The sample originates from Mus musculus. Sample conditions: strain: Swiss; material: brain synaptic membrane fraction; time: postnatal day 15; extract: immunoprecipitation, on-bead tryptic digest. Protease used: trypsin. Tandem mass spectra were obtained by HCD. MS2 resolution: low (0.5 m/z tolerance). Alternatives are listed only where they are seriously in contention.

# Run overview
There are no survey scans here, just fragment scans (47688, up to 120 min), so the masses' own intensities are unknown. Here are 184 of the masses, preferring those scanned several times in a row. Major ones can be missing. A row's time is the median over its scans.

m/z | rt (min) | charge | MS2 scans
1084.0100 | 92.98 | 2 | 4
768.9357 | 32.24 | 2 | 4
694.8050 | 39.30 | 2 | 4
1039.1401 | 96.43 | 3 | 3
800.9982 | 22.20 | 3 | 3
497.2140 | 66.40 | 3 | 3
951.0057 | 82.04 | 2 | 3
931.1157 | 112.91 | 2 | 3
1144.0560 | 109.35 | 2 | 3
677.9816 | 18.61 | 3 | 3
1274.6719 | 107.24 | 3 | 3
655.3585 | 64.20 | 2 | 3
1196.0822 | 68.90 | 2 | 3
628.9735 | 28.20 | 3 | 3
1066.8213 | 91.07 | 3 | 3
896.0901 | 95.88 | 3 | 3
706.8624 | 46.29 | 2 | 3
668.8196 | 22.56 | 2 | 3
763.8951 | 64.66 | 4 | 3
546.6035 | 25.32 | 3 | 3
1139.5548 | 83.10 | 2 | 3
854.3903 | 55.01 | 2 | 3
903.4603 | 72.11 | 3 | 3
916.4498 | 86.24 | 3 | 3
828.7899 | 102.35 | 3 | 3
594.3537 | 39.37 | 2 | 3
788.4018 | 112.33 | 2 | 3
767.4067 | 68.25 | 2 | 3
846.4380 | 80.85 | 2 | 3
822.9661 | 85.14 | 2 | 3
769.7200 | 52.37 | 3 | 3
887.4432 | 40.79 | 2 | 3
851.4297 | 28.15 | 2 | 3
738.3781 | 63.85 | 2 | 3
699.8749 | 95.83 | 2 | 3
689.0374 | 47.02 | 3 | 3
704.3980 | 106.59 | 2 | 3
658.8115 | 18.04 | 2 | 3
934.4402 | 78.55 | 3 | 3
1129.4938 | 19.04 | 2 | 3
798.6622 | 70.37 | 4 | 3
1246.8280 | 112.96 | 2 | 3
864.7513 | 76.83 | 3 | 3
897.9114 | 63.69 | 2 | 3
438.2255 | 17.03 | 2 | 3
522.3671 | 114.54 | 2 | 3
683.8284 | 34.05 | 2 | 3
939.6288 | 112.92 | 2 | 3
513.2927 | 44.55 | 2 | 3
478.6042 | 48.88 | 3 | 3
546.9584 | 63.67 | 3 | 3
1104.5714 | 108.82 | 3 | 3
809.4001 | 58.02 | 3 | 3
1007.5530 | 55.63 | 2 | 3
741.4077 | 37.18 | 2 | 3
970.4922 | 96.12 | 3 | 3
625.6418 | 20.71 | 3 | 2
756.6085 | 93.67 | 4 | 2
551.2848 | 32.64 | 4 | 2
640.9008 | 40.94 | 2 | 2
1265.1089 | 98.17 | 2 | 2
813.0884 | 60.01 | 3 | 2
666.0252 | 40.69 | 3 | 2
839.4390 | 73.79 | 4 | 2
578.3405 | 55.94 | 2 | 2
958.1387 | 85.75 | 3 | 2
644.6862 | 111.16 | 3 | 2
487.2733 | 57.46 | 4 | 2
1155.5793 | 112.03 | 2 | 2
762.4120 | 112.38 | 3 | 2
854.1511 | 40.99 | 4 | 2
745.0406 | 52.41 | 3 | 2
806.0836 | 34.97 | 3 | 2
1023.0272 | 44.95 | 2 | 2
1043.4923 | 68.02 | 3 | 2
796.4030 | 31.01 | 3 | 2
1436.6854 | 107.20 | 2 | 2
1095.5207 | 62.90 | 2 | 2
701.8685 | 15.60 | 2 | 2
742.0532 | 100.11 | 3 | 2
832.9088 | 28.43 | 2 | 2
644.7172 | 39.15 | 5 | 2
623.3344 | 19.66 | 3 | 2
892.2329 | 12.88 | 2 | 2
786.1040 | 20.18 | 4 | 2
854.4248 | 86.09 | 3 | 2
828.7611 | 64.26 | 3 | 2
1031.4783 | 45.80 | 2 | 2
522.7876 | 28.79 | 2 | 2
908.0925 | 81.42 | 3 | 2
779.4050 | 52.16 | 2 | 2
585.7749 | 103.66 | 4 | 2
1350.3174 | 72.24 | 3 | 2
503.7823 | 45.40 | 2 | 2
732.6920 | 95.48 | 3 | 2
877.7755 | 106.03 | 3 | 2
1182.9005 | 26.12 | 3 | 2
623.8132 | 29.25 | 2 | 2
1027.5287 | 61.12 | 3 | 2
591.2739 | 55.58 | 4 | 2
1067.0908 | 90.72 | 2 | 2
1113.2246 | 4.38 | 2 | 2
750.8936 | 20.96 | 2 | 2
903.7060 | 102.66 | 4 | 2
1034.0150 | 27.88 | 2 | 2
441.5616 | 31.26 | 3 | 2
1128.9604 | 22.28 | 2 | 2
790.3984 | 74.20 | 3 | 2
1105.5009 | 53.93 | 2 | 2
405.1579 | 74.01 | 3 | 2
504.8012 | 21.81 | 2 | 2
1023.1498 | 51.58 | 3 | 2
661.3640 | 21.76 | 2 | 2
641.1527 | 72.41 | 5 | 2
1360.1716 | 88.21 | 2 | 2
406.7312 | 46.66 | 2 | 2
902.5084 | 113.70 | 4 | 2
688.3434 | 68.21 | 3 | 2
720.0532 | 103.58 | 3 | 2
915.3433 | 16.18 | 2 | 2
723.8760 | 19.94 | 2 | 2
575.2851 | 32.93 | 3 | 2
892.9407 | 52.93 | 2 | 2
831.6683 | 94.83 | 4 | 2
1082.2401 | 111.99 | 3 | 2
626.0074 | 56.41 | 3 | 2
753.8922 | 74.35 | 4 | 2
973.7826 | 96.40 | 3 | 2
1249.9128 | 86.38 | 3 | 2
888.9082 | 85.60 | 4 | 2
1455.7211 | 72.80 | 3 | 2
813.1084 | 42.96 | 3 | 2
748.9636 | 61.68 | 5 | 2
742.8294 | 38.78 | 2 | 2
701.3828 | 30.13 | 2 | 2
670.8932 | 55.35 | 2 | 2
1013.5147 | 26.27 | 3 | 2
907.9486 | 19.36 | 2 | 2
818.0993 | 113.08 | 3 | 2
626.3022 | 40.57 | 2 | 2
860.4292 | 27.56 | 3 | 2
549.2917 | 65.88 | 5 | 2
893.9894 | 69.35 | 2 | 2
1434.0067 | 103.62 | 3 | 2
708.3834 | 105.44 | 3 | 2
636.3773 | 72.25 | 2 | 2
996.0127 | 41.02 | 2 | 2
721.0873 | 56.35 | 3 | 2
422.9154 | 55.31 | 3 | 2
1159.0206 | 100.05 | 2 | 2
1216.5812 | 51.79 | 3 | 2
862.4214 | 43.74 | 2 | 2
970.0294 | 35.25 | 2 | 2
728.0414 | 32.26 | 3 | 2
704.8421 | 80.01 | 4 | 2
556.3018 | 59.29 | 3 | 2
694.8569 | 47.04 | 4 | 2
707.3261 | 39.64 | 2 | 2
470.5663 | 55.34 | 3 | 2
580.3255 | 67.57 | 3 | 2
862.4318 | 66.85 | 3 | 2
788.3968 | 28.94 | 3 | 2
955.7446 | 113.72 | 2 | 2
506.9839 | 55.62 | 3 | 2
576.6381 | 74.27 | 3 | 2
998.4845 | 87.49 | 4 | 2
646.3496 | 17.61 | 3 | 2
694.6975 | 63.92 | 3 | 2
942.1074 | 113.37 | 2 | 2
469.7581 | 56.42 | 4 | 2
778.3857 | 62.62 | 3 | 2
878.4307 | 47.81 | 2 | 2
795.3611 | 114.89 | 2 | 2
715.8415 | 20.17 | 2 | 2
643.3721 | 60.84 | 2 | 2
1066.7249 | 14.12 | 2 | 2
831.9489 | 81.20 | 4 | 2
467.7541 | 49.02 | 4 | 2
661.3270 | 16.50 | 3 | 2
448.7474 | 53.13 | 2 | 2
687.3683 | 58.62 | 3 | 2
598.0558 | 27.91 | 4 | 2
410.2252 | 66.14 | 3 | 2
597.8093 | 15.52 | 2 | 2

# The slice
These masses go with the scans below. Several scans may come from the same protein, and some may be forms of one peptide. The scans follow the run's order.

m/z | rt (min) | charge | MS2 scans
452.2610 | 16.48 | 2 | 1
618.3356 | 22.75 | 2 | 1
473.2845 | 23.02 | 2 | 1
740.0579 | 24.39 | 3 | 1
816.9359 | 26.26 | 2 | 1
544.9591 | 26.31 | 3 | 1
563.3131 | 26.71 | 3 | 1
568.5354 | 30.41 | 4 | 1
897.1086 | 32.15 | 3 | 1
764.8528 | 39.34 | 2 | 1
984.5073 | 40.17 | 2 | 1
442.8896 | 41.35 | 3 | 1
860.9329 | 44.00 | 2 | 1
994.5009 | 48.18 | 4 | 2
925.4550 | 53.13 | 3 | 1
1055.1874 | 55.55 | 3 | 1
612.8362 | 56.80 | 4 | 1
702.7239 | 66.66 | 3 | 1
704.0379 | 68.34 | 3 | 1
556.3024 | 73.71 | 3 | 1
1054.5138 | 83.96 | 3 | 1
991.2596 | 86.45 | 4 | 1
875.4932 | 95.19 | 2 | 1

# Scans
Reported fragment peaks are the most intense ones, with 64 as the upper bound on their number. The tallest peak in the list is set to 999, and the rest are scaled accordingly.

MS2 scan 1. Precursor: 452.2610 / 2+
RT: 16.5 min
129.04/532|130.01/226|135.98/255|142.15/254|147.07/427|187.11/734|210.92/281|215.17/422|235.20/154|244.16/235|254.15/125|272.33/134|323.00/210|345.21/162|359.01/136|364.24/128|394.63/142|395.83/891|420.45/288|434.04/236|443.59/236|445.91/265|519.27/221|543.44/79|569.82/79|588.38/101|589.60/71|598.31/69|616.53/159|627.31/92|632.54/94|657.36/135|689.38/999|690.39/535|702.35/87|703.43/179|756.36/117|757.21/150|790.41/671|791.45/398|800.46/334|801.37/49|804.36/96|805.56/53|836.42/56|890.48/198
Interpreted peaks: 129.04 -> y1-H2O, 147.07 -> y1, 187.11 -> a2, 215.17 -> b2, 244.16 -> a3, 254.15 -> b3-H2O, 345.21 -> y6^2, 395.83 -> y7^2, 519.27 -> y4, 689.38 -> y6, 690.39 -> y6 iso1, 790.41 -> y7, 791.45 -> y7 iso1
Interpretation: LTGLDKEK - very high

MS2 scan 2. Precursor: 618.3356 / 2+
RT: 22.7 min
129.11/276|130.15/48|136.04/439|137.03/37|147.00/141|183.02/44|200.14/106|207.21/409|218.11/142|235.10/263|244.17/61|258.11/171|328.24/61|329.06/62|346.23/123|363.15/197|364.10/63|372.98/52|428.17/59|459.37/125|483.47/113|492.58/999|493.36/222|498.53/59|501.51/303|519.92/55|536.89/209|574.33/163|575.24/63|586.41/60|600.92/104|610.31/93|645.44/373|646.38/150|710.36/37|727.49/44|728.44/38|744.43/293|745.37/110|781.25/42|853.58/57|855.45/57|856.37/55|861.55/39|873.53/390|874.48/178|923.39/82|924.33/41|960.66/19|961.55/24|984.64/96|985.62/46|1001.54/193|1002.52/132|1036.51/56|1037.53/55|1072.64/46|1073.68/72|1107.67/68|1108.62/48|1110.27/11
Interpreted peaks: 129.11 -> y1-H2O, 147.00 -> y1, 200.14 -> y2-H2O, 207.21 -> a2, 218.11 -> y2, 235.10 -> b2, 328.24 -> y3-H2O, 346.23 -> y3, 363.15 -> b3, 364.10 -> b3 iso1, 459.37 -> y4, 501.51 -> y9^2, 536.89 -> y10^2, 574.33 -> y5, 575.24 -> y5 iso1, 610.31 -> prec-NH3^2, 645.44 -> y6, 646.38 -> y6 iso1, 727.49 -> y7-NH3, 744.43 -> y7, 745.37 -> y7 iso1, 855.45 -> y8-H2O, 873.53 -> y8, 874.48 -> y8 iso1, 1001.54 -> y9, 1002.52 -> y9 iso1
Interpretation: YAQEVADLKAK - very high

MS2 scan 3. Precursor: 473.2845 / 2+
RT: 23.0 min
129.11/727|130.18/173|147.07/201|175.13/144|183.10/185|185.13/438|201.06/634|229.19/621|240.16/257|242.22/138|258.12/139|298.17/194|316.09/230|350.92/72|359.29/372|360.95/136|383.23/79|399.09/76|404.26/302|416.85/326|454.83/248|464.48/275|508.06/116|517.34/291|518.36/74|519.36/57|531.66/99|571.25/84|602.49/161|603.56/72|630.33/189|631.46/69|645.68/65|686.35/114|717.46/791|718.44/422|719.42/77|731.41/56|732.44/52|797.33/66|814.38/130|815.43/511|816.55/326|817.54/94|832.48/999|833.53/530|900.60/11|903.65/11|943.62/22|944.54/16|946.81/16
Interpreted peaks: 129.11 -> y1-H2O, 147.07 -> y1, 201.06 -> a2, 229.19 -> b2, 258.12 -> y2-H2O, 298.17 -> b3-H2O, 316.09 -> b3, 359.29 -> y6^2, 404.26 -> y3, 416.85 -> y7^2, 464.48 -> prec-H2O^2, 517.34 -> y4, 518.36 -> y4 iso1, 630.33 -> y5, 631.46 -> y5 iso1, 717.46 -> y6, 718.44 -> y6 iso1, 814.38 -> y7-H2O, 815.43 -> y7-NH3, 816.55 -> y7-NH3 iso1, 832.48 -> y7, 833.53 -> y7 iso1
Interpretation: IDSLLKEK - very high

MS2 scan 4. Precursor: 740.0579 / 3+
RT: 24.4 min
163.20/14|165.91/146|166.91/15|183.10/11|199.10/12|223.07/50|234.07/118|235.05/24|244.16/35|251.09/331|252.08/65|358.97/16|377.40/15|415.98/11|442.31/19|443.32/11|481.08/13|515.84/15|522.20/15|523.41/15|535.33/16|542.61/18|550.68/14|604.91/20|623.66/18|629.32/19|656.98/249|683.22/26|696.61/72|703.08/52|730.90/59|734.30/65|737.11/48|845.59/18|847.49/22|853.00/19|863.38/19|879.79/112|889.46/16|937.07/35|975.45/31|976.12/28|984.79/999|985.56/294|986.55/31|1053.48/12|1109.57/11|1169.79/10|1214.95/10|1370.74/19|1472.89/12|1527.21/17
Interpreted peaks: 165.91 -> b3-H2O^2, 223.07 -> a2, 234.07 -> b2-NH3 or y6^3, 244.16 -> y2, 251.09 -> b2, 656.98 -> y19^3, 734.30 -> prec-H2O^3, 879.79 -> y17^2, 975.45 -> y19-H2O^2, 984.79 -> y19^2, 1370.74 -> y13
Interpretation: IHPLSQATGGSSNIRQEPTPK - very high

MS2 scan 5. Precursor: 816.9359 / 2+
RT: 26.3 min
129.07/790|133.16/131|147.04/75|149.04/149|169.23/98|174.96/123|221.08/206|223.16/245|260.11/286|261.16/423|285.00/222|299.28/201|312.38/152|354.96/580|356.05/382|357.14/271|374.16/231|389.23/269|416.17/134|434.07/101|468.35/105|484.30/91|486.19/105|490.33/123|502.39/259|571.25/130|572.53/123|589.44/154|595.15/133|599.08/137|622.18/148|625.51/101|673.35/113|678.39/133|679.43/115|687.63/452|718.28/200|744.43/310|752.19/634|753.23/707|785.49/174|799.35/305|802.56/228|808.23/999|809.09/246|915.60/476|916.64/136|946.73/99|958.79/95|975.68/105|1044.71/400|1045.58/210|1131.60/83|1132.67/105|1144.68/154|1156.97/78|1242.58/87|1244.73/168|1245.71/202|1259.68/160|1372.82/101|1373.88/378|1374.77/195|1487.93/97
Interpreted peaks: 129.07 -> y1-H2O, 147.04 -> y1, 260.11 -> b2, 261.16 -> y2, 374.16 -> y3, 389.23 -> b3, 484.30 -> y4-H2O, 490.33 -> b4, 502.39 -> y4, 571.25 -> b5-H2O, 572.53 -> y10^2 or b5-NH3, 589.44 -> b5, 687.63 -> y12^2, 718.28 -> b6, 808.23 -> prec-H2O^2, 915.60 -> y8, 916.64 -> y8 iso1, 1044.71 -> y9, 1045.58 -> y9 iso1, 1131.60 -> b10, 1242.58 -> b11-NH3, 1244.73 -> y11, 1259.68 -> b11, 1372.82 -> b12, 1373.88 -> y12, 1374.77 -> y12 iso1
Interpretation: MKETVEGLQDKLNK - high

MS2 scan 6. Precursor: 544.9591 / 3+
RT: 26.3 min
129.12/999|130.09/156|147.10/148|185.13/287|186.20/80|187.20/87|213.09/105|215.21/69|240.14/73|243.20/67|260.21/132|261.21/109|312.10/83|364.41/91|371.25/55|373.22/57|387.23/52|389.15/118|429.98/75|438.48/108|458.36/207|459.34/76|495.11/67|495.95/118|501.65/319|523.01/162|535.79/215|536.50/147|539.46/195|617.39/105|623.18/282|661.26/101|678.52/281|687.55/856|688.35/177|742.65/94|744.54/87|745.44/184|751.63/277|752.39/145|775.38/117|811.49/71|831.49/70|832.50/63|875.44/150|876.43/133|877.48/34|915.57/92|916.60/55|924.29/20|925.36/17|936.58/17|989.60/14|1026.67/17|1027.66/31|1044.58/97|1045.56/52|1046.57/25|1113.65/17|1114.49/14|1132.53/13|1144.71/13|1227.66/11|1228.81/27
The same neutral mass as scan 5, at another charge and at about the same time. The peaks in common include that scan's b2, b3, y1, y2, y8, y9 and y12^2.
Interpreted peaks: 129.12 -> y1-H2O, 147.10 -> y1, 260.21 -> b2, 261.21 -> y2, 371.25 -> b3-H2O, 373.22 -> y6^2, 389.15 -> b3, 429.98 -> y7^2, 458.36 -> y8^2 or b12^3, 501.65 -> y13^3, 523.01 -> y9^2, 617.39 -> y5, 623.18 -> y11^2, 687.55 -> y12^2, 742.65 -> y13-H2O^2, 745.44 -> y6, 751.63 -> y13^2, 775.38 -> b7, 915.57 -> y8, 916.60 -> y8 iso1, 1027.66 -> y9-NH3, 1044.58 -> y9, 1045.56 -> y9 iso1
Interpretation: MKETVEGLQDKLNK - very high

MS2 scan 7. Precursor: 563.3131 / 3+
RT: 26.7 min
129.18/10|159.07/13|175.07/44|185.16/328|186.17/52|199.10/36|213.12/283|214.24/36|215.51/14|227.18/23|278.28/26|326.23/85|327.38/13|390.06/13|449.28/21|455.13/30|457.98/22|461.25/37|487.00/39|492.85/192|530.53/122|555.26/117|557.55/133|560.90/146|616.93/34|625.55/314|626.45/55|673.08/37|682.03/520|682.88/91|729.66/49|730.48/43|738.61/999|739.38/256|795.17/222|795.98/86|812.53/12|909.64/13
Interpreted peaks: 175.07 -> y1, 185.16 -> a2, 213.12 -> b2, 278.28 -> y5^2, 326.23 -> b3, 492.85 -> y13^3, 530.53 -> y14^3, 555.26 -> y5, 557.55 -> prec-H2O^3, 560.90 -> y10^2, 625.55 -> y11^2, 682.03 -> y12^2, 738.61 -> y13^2, 795.17 -> y14^2, 909.64 -> b8
Interpretation: VLLLEANRHSPGPER - very high

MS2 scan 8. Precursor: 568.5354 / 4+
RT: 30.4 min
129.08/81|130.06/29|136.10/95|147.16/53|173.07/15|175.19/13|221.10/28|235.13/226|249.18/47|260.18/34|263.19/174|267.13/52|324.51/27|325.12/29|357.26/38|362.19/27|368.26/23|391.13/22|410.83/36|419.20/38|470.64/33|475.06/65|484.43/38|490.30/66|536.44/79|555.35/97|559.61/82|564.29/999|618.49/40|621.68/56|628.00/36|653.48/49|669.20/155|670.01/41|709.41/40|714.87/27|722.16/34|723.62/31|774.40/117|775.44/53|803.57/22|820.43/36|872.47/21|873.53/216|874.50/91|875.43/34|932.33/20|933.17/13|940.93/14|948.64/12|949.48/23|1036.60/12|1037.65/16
Interpreted peaks: 129.08 -> y1-H2O, 136.10 -> Y immonium, 147.16 -> y1, 249.18 -> b2-H2O, 260.18 -> y2, 267.13 -> b2, 391.13 -> y3, 410.83 -> y6^2, 564.29 -> prec-H2O^4, 669.20 -> y16^3, 820.43 -> y6, 872.47 -> b14^2, 949.48 -> b8-H2O
Interpretation: EHQRDSTLLQDKYEHMLK - very high

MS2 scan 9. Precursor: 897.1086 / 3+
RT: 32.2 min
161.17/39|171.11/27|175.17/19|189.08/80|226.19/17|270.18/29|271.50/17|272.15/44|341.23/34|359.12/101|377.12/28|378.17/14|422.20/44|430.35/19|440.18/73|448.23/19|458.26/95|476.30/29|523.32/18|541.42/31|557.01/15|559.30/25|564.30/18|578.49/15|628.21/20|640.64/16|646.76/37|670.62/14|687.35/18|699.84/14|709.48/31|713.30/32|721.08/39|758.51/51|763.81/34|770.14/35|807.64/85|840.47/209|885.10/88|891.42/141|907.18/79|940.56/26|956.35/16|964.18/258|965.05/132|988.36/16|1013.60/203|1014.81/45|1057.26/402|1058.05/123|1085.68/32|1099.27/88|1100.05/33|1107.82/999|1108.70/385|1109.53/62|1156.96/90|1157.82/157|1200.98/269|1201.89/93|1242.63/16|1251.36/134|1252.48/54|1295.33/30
Interpreted peaks: 161.17 -> a2, 171.11 -> b2-H2O, 189.08 -> b2, 272.15 -> b3-H2O, 359.12 -> b4-H2O, 377.12 -> b4, 458.26 -> b5-H2O, 476.30 -> b5, 559.30 -> b6-H2O, 713.30 -> y12^2, 763.81 -> y13^2, 807.64 -> y14^2, 891.42 -> prec-H2O^3, 907.18 -> y16^2, 940.56 -> y8, 964.18 -> y17^2, 1013.60 -> y18^2, 1057.26 -> y19^2, 1107.82 -> y20^2, 1156.96 -> y21^2, 1200.98 -> y22^2, 1251.36 -> y23^2
Interpretation: TSTSVTSVNQASTSRLEGLQSENHR - very high

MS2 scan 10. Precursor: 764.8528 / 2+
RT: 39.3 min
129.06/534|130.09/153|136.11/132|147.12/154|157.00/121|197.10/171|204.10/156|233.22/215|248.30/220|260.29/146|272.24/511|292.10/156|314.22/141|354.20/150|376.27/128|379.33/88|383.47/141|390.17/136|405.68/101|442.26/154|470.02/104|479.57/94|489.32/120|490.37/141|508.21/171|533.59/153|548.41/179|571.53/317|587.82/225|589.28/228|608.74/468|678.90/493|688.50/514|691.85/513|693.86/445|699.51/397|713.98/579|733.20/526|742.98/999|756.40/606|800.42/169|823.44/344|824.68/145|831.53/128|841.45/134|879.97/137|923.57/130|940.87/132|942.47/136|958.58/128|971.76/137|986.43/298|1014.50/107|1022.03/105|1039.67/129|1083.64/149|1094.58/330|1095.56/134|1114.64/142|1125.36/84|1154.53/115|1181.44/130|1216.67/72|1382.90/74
Interpreted peaks: none
Interpretation: none found

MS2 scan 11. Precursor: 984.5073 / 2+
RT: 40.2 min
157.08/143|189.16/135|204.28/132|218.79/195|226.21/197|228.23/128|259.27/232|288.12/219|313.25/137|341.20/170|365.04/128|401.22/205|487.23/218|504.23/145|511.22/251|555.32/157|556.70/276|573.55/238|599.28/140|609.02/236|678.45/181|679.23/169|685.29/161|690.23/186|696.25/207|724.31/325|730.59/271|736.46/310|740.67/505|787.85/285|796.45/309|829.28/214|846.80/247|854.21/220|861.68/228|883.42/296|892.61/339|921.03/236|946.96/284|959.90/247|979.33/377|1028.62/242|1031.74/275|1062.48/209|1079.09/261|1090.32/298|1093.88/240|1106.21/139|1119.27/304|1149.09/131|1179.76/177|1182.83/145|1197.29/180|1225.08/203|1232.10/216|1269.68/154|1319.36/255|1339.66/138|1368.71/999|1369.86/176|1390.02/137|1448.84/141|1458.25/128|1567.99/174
Interpreted peaks: 189.16 -> a2, 226.21 -> y2-H2O, 288.12 -> b3, 341.20 -> y3, 401.22 -> b4, 487.23 -> y4-NH3, 504.23 -> y4, 511.22 -> b6-H2O, 1368.71 -> y12, 1369.86 -> y12 iso1, 1567.99 -> y15
Interpretation: SEALAGAPLDNAPKEYPPK - high

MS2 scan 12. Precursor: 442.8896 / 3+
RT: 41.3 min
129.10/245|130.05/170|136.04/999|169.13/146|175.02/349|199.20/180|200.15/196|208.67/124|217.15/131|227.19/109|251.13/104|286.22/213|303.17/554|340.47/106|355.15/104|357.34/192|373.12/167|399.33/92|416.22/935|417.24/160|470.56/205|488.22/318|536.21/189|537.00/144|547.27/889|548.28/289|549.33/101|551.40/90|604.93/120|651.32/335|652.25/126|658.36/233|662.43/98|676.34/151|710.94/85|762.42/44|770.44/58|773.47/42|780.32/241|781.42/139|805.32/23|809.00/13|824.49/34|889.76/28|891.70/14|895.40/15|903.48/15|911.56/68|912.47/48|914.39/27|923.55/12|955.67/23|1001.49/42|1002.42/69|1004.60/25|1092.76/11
Interpreted peaks: 136.04 -> Y immonium, 175.02 -> y1, 208.67 -> y3^2, 303.17 -> y2, 355.15 -> b3-H2O, 373.12 -> b3, 416.22 -> y3, 417.24 -> y3 iso1, 488.22 -> b4, 547.27 -> y4, 548.28 -> y4 iso1, 651.32 -> b5, 652.25 -> b5 iso1, 676.34 -> y5, 762.42 -> b6-H2O, 780.32 -> b6, 781.42 -> b6 iso1, 911.56 -> b7, 912.47 -> b7 iso1
Interpretation: KMLDYEMLQR - very high

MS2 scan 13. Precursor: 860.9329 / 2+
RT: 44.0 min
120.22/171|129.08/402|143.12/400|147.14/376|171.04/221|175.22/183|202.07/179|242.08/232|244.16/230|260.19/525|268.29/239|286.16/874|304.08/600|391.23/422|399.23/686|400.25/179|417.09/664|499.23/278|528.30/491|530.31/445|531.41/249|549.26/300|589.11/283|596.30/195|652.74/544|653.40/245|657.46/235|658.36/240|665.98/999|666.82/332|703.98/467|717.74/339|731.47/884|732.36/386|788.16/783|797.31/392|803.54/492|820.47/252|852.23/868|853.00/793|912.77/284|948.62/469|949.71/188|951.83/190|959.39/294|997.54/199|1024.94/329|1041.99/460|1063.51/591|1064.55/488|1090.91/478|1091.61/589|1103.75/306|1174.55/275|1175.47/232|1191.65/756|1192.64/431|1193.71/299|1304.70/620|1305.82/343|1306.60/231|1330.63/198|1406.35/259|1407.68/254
Against scan 8, this peptide measures about 550.26 Da lighter. Shared peaks include scan 8's y1, y2, y3 and y6.
Interpreted peaks: 129.08 -> y1-H2O, 147.14 -> y1, 175.22 -> a2, 260.19 -> y2, 286.16 -> b3-H2O, 304.08 -> b3, 391.23 -> y3, 399.23 -> b4-H2O, 400.25 -> b4-H2O iso1, 417.09 -> b4, 528.30 -> y4, 530.31 -> b5, 596.30 -> y9^2, 657.46 -> y5, 658.36 -> b6, 665.98 -> b11^2, 731.47 -> b12^2, 803.54 -> y13^2, 820.47 -> y6, 852.23 -> prec-H2O^2, 948.62 -> y7, 949.71 -> y7 iso1, 1063.51 -> y8, 1174.55 -> y9-NH3, 1175.47 -> y9-NH3 iso1, 1191.65 -> y9, 1192.64 -> y9 iso1, 1304.70 -> y10, 1305.82 -> y10 iso1, 1330.63 -> b11
Interpretation: DSTLLQDKYEHMLK - very high

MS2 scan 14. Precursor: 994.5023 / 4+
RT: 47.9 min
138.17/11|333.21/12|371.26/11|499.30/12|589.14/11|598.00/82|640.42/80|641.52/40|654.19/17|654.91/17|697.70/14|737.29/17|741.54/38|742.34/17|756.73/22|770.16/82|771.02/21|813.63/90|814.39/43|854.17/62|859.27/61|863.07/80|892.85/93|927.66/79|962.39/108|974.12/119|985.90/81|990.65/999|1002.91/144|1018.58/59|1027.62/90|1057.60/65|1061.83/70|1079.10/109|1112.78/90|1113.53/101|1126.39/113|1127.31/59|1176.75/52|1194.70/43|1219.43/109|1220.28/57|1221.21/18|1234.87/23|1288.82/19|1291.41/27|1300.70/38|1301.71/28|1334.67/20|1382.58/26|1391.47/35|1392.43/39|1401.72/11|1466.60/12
Interpreted peaks: 333.21 -> y3, 371.26 -> b3, 499.30 -> b4, 598.00 -> y12^2, 640.42 -> y6, 641.52 -> y6 iso1, 741.54 -> y7, 742.34 -> y7 iso1, 770.16 -> b15^2, 813.63 -> b16^2, 863.07 -> b17^2, 892.85 -> y26^3, 927.66 -> b18^2, 962.39 -> b19-NH3^2 or b19-H2O^2, 1002.91 -> b29^3, 1027.62 -> b20^2, 1057.60 -> y11, 1061.83 -> y21^2, 1079.10 -> b32^3, 1112.78 -> b33^3, 1113.53 -> b22^2, 1126.39 -> y22^2, 1176.75 -> y12-H2O, 1194.70 -> y12, 1219.43 -> y24^2, 1234.87 -> b24^2, 1291.41 -> b25^2, 1300.70 -> b13, 1301.71 -> b13 iso1, 1391.47 -> b27^2, 1401.72 -> b14
Interpretation: LTRQPTAEGSGSDTHSVESLTAQNLSLHSGTATPPLTGR - very high

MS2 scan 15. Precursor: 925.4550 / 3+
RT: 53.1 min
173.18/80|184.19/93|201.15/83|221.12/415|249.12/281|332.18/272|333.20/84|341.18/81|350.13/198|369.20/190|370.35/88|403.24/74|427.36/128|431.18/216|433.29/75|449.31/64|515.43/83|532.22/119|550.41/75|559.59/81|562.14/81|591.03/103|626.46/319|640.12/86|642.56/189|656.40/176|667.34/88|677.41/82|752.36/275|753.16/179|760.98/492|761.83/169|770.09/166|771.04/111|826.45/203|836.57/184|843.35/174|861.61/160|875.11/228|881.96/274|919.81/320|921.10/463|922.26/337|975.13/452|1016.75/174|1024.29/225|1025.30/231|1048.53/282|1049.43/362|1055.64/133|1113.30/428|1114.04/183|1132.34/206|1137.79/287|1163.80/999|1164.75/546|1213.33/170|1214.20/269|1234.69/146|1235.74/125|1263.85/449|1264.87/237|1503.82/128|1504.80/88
Interpreted peaks: none
Interpretation: unidentified

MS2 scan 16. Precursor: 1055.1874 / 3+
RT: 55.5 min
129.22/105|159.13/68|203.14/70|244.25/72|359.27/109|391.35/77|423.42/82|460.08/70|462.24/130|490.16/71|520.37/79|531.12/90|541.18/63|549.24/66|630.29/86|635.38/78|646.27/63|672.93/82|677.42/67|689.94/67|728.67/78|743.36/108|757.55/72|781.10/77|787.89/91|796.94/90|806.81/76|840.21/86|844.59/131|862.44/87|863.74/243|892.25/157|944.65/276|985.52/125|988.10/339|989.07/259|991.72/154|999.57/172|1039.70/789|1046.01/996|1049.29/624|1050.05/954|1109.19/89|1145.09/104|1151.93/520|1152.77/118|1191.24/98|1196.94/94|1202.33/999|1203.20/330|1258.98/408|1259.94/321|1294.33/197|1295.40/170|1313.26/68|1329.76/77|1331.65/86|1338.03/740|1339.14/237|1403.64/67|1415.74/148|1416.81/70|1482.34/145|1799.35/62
Interpreted peaks: 203.14 -> b2, 244.25 -> y2-H2O, 359.27 -> y3, 391.35 -> b4, 462.24 -> a5, 490.16 -> b5, 549.24 -> a6, 630.29 -> b7-H2O, 728.67 -> y7, 743.36 -> b8-H2O, 757.55 -> b16-H2O^2, 862.44 -> b9, 892.25 -> y28^3, 988.10 -> y31^3, 999.57 -> b10, 1039.70 -> y22^2, 1049.29 -> prec-H2O^3, 1151.93 -> y24^2, 1202.33 -> y25^2, 1258.98 -> y26^2, 1294.33 -> y27^2, 1338.03 -> y28^2, 1403.64 -> b30^2, 1415.74 -> y30^2 or y15-NH3
Interpretation: MAMGVSALTHSPSSSSISSVSSVASSVGGRPSR - high

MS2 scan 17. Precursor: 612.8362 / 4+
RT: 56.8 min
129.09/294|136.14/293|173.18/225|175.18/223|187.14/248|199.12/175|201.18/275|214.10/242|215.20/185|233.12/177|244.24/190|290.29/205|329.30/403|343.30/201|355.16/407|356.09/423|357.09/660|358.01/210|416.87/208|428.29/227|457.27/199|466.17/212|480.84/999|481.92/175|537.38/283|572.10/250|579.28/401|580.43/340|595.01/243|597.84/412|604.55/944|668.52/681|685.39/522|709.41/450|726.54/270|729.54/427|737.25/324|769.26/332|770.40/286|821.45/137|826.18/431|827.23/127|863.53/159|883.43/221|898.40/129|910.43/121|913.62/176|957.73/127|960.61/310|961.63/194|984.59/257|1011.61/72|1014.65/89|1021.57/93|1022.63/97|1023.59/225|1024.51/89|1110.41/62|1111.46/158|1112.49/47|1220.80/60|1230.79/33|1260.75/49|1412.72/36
Interpreted peaks: 136.14 -> Y immonium, 175.18 -> y1, 187.14 -> b2, 290.29 -> y5^2, 343.30 -> b6^2 or b3, 457.27 -> b8^2, 480.84 -> y9^2, 572.10 -> b5, 579.28 -> y5, 668.52 -> y12^2, 685.39 -> b6, 726.54 -> b20^3, 826.18 -> y15^2, 863.53 -> y8, 913.62 -> b8, 960.61 -> y9, 961.63 -> y9 iso1, 1014.65 -> b9, 1023.59 -> b19-H2O^2, 1220.80 -> y11
Interpretation: GERQTIIDTVDPYPVGKPPLPR - very high

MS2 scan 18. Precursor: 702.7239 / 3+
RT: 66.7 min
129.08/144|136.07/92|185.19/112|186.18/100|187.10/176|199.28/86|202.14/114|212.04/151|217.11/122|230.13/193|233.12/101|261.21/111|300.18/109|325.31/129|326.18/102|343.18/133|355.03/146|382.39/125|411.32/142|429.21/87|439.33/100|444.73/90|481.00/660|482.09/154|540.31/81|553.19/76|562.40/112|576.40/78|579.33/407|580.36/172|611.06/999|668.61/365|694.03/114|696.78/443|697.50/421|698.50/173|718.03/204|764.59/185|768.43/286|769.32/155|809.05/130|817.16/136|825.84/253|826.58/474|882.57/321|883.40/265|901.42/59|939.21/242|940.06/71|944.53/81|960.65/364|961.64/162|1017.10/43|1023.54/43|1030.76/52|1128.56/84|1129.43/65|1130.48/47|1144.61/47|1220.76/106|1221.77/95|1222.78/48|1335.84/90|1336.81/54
Relative to scan 17, this peptide measures about 342.17 Da lighter. Recurring here: that scan's y5, y9, y9^2, y11, y12^2 and y15^2. Shifted by that mass: scan 17's b5 to 230.13 (b2 here), b6 to 343.18 (b3 here).
Interpreted peaks: 136.07 -> Y immonium, 202.14 -> a2, 212.04 -> b2-H2O, 230.13 -> b2, 343.18 -> b3, 439.33 -> b4-NH3, 481.00 -> y9^2, 562.40 -> y10^2 or y5-NH3, 579.33 -> y5, 580.36 -> y5 iso1, 611.06 -> y11^2, 668.61 -> y12^2, 696.78 -> prec-H2O^3, 718.03 -> y13^2, 764.59 -> y7 or b14^2, 768.43 -> y14^2, 817.16 -> y15-H2O^2, 825.84 -> y15^2, 882.57 -> y16^2, 939.21 -> y17^2, 960.65 -> y9, 961.64 -> y9 iso1, 1128.56 -> b10-H2O, 1129.43 -> b10-H2O iso1, 1220.76 -> y11, 1221.77 -> y11 iso1, 1335.84 -> y12, 1336.81 -> y12 iso1
Interpretation: QTIIDTVDPYPVGKPPLPR - very high

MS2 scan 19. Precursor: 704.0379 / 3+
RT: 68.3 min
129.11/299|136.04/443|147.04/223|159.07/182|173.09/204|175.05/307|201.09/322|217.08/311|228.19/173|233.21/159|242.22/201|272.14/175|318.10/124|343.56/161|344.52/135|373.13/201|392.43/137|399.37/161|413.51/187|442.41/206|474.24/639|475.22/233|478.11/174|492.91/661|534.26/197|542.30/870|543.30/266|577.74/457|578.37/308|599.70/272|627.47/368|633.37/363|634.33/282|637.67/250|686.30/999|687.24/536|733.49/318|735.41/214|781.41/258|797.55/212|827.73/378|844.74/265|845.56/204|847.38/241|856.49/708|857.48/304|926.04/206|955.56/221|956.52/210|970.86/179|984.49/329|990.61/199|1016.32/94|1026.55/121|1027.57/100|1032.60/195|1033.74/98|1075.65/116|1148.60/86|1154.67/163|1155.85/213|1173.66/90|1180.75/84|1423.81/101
Interpreted peaks: 173.09 -> a2, 175.05 -> y1, 201.09 -> b2, 474.24 -> y4, 475.22 -> y4 iso1, 492.91 -> b9^2, 542.30 -> b5 or b10^2, 577.74 -> b11^2, 627.47 -> b12^2, 686.30 -> y6, 687.24 -> y6 iso1, 781.41 -> y7-H2O, 856.49 -> y8, 857.48 -> y8 iso1, 984.49 -> b9, 1026.55 -> y10, 1027.57 -> y10 iso1, 1154.67 -> b11, 1423.81 -> b14
Interpretation: AEQGRTPLMVAVGLPDPAMR at M+1 - very high

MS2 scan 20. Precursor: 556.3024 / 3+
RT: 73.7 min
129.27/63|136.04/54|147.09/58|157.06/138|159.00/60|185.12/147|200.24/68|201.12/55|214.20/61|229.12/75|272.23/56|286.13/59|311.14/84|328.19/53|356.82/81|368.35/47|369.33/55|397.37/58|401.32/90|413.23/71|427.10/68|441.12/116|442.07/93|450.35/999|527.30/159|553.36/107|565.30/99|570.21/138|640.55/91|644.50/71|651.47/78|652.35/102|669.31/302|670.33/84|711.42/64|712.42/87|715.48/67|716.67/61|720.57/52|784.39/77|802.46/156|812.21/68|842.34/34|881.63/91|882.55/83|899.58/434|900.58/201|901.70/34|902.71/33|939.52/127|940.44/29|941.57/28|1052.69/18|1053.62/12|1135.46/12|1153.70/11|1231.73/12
Interpreted peaks: 157.06 -> y1-H2O, 185.12 -> y3^2, 214.20 -> y2-H2O, 229.12 -> b2, 286.13 -> b3, 356.82 -> y6^2, 369.33 -> y3, 401.32 -> b4, 450.35 -> y4-H2O, 527.30 -> y10^2, 565.30 -> y5, 712.42 -> y6, 842.34 -> b9, 939.52 -> y9, 940.44 -> y9 iso1, 1052.69 -> y10, 1053.62 -> y10 iso1, 1153.70 -> y11
Interpretation: IDGDITLGGLFPVHGR - very high

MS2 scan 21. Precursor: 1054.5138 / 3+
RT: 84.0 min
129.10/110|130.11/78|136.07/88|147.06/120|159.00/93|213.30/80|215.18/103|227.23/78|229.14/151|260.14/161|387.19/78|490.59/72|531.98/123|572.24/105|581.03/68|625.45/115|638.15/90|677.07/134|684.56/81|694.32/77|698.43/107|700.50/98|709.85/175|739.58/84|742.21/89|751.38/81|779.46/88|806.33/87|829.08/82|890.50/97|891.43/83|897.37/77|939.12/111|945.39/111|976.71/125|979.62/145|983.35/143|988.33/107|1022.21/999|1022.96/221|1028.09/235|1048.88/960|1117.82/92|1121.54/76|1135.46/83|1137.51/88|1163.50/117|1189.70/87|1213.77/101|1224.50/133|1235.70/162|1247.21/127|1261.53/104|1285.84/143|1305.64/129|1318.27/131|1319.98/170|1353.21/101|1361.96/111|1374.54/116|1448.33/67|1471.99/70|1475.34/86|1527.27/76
Interpreted peaks: 129.10 -> y1-H2O, 136.07 -> Y immonium, 147.06 -> y1, 215.18 -> b2, 260.14 -> y2, 490.59 -> y8^2, 531.98 -> y9-H3PO4^2, 572.24 -> b5, 581.03 -> y9^2, 625.45 -> y5, 694.32 -> b12^2, 700.50 -> b6, 939.12 -> y15^2, 979.62 -> y8, 983.35 -> y24^3, 1022.21 -> prec-H3PO4^3, 1048.88 -> prec-H2O^3, 1117.82 -> y18^2, 1285.84 -> b11, 1305.64 -> y11-H3PO4, 1319.98 -> b22^2, 1353.21 -> y22^2
Interpretation: ITELDKDLEEVTMQLQDT(+79.97)PEKTTYIK - very high

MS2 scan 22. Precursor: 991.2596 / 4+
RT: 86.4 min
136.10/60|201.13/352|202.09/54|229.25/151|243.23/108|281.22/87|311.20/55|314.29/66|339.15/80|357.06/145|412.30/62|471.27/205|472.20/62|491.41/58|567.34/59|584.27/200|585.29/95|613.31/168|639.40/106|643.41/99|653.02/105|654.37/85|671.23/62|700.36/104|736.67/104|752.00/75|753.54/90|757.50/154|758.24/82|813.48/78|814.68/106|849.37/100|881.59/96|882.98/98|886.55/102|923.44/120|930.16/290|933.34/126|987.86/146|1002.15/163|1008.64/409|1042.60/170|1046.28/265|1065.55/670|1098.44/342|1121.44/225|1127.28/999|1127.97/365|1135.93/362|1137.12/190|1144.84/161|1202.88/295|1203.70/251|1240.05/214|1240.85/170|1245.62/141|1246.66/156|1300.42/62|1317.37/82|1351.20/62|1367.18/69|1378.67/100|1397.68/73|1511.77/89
Interpreted peaks: 201.13 -> a2, 229.25 -> b2, 339.15 -> b3-H2O, 471.27 -> b4, 472.20 -> b4 iso1, 567.34 -> b5-NH3, 584.27 -> b5, 585.29 -> b5 iso1, 613.31 -> y5, 643.41 -> a6, 654.37 -> b6-NH3, 700.36 -> y6, 757.50 -> y22^3, 813.48 -> y7, 886.55 -> y17^2 or b17-H2O^2, 930.16 -> y18^2, 987.86 -> b19^2, 1008.64 -> y29^3, 1042.60 -> y10, 1046.28 -> y30^3, 1127.28 -> y33^3, 1135.93 -> y22^2, 1202.88 -> y35^3, 1245.62 -> y36^3, 1246.66 -> b12-H2O, 1397.68 -> y14, 1511.77 -> y15
Interpretation: DIQNLSVGLPRAEEGLPANESFLNGNLAGATLSPMHTK - high

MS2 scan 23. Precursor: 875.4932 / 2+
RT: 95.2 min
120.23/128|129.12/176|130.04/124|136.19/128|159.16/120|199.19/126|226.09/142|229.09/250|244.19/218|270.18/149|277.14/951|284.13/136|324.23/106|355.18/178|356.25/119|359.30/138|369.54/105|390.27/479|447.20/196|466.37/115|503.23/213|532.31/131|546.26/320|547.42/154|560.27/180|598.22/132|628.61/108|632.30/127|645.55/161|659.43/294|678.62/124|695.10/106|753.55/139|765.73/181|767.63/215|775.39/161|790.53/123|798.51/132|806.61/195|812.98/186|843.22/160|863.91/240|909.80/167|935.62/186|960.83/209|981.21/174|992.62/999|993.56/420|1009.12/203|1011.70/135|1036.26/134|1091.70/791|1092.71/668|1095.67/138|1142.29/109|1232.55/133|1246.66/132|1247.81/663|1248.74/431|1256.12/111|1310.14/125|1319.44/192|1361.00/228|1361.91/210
Interpreted peaks: 129.12 -> y1-H2O, 136.19 -> Y immonium, 277.14 -> b2, 359.30 -> y3, 390.27 -> b3, 503.23 -> b4, 532.31 -> a5, 546.26 -> y11^2, 560.27 -> b5, 659.43 -> b6, 678.62 -> y6, 806.61 -> y8, 935.62 -> y9, 992.62 -> y10, 993.56 -> y10 iso1, 1091.70 -> y11, 1092.71 -> y11 iso1, 1247.81 -> y13, 1248.74 -> y13 iso1, 1361.00 -> y14, 1361.91 -> y14 iso1
Interpretation: FEILGVVGEGAYGVVLK - very high

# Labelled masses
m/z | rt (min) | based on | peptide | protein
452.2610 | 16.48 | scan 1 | LTGLDKEK | Clip2
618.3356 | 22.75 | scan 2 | YAQEVADLKAK | Clip2
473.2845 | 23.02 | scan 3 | IDSLLKEK | Clip2
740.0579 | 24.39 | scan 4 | IHPLSQATGGSSNIRQEPTPK | Cdkl5
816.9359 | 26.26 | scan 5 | MKETVEGLQDKLNK | Clip2
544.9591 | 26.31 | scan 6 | MKETVEGLQDKLNK | Clip2
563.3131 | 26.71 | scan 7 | VLLLEANRHSPGPER | Clip2
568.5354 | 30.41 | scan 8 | EHQRDSTLLQDKYEHMLK | Clip2
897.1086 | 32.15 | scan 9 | TSTSVTSVNQASTSRLEGLQSENHR | Gabbr2
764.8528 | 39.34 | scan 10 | not assigned | -
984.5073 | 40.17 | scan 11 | SEALAGAPLDNAPKEYPPK | Mrpl12
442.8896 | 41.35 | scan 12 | KMLDYEMLQR | Clip2
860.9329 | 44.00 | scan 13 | DSTLLQDKYEHMLK | Clip2
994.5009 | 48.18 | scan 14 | LTRQPTAEGSGSDTHSVESLTAQNLSLHSGTATPPLTGR | Clip2
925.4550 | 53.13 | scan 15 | not assigned | -
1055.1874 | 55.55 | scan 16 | MAMGVSALTHSPSSSSISSVSSVASSVGGRPSR | Clip2
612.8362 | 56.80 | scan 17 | GERQTIIDTVDPYPVGKPPLPR | Rapgef2
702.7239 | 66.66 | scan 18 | QTIIDTVDPYPVGKPPLPR | Rapgef2
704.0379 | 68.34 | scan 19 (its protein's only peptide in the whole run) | AEQGRTPLMVAVGLPDPAMR at M+1 | Ankrd63 (rests on one peptide)
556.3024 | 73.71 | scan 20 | IDGDITLGGLFPVHGR | Grm4
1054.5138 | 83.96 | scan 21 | ITELDKDLEEVTMQLQDT(+79.97)PEKTTYIK | Gabbr2
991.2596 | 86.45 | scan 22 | DIQNLSVGLPRAEEGLPANESFLNGNLAGATLSPMHTK | Cdkl5
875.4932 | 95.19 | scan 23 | FEILGVVGEGAYGVVLK | Cdkl5

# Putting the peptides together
- Scans 1, 2, 3, 5, 6, 7, 8, 12, 13, 14 and 16: 10 peptides of CAP-Gly domain-containing linker protein 2 (Clip2, Q9Z0H8). These scans cover residues 146-184, 305-337, 556-573, 589-599, 763-772, 822-835, 868-875, 915-929 and 958-965 of its 1047 residues.
- Scans 4, 22 and 23: 3 peptides of Cyclin-dependent kinase-like 5 (Cdkl5, Q3UTQ8). These scans cover residues 13-29, 345-382 and 876-896 of its 938 residues.
- Scans 9 and 21: 2 peptides of Gamma-aminobutyric acid type B receptor subunit 2 (Gabbr2, Q80T41). These scans cover residues 772-796 and 801-826 of its 940 residues.
- Scans 17 and 18: 2 peptides of Rap guanine nucleotide exchange factor 2 (Rapgef2, A0A0A6YWG7). These scans cover residues 137-158 of its 1644 residues.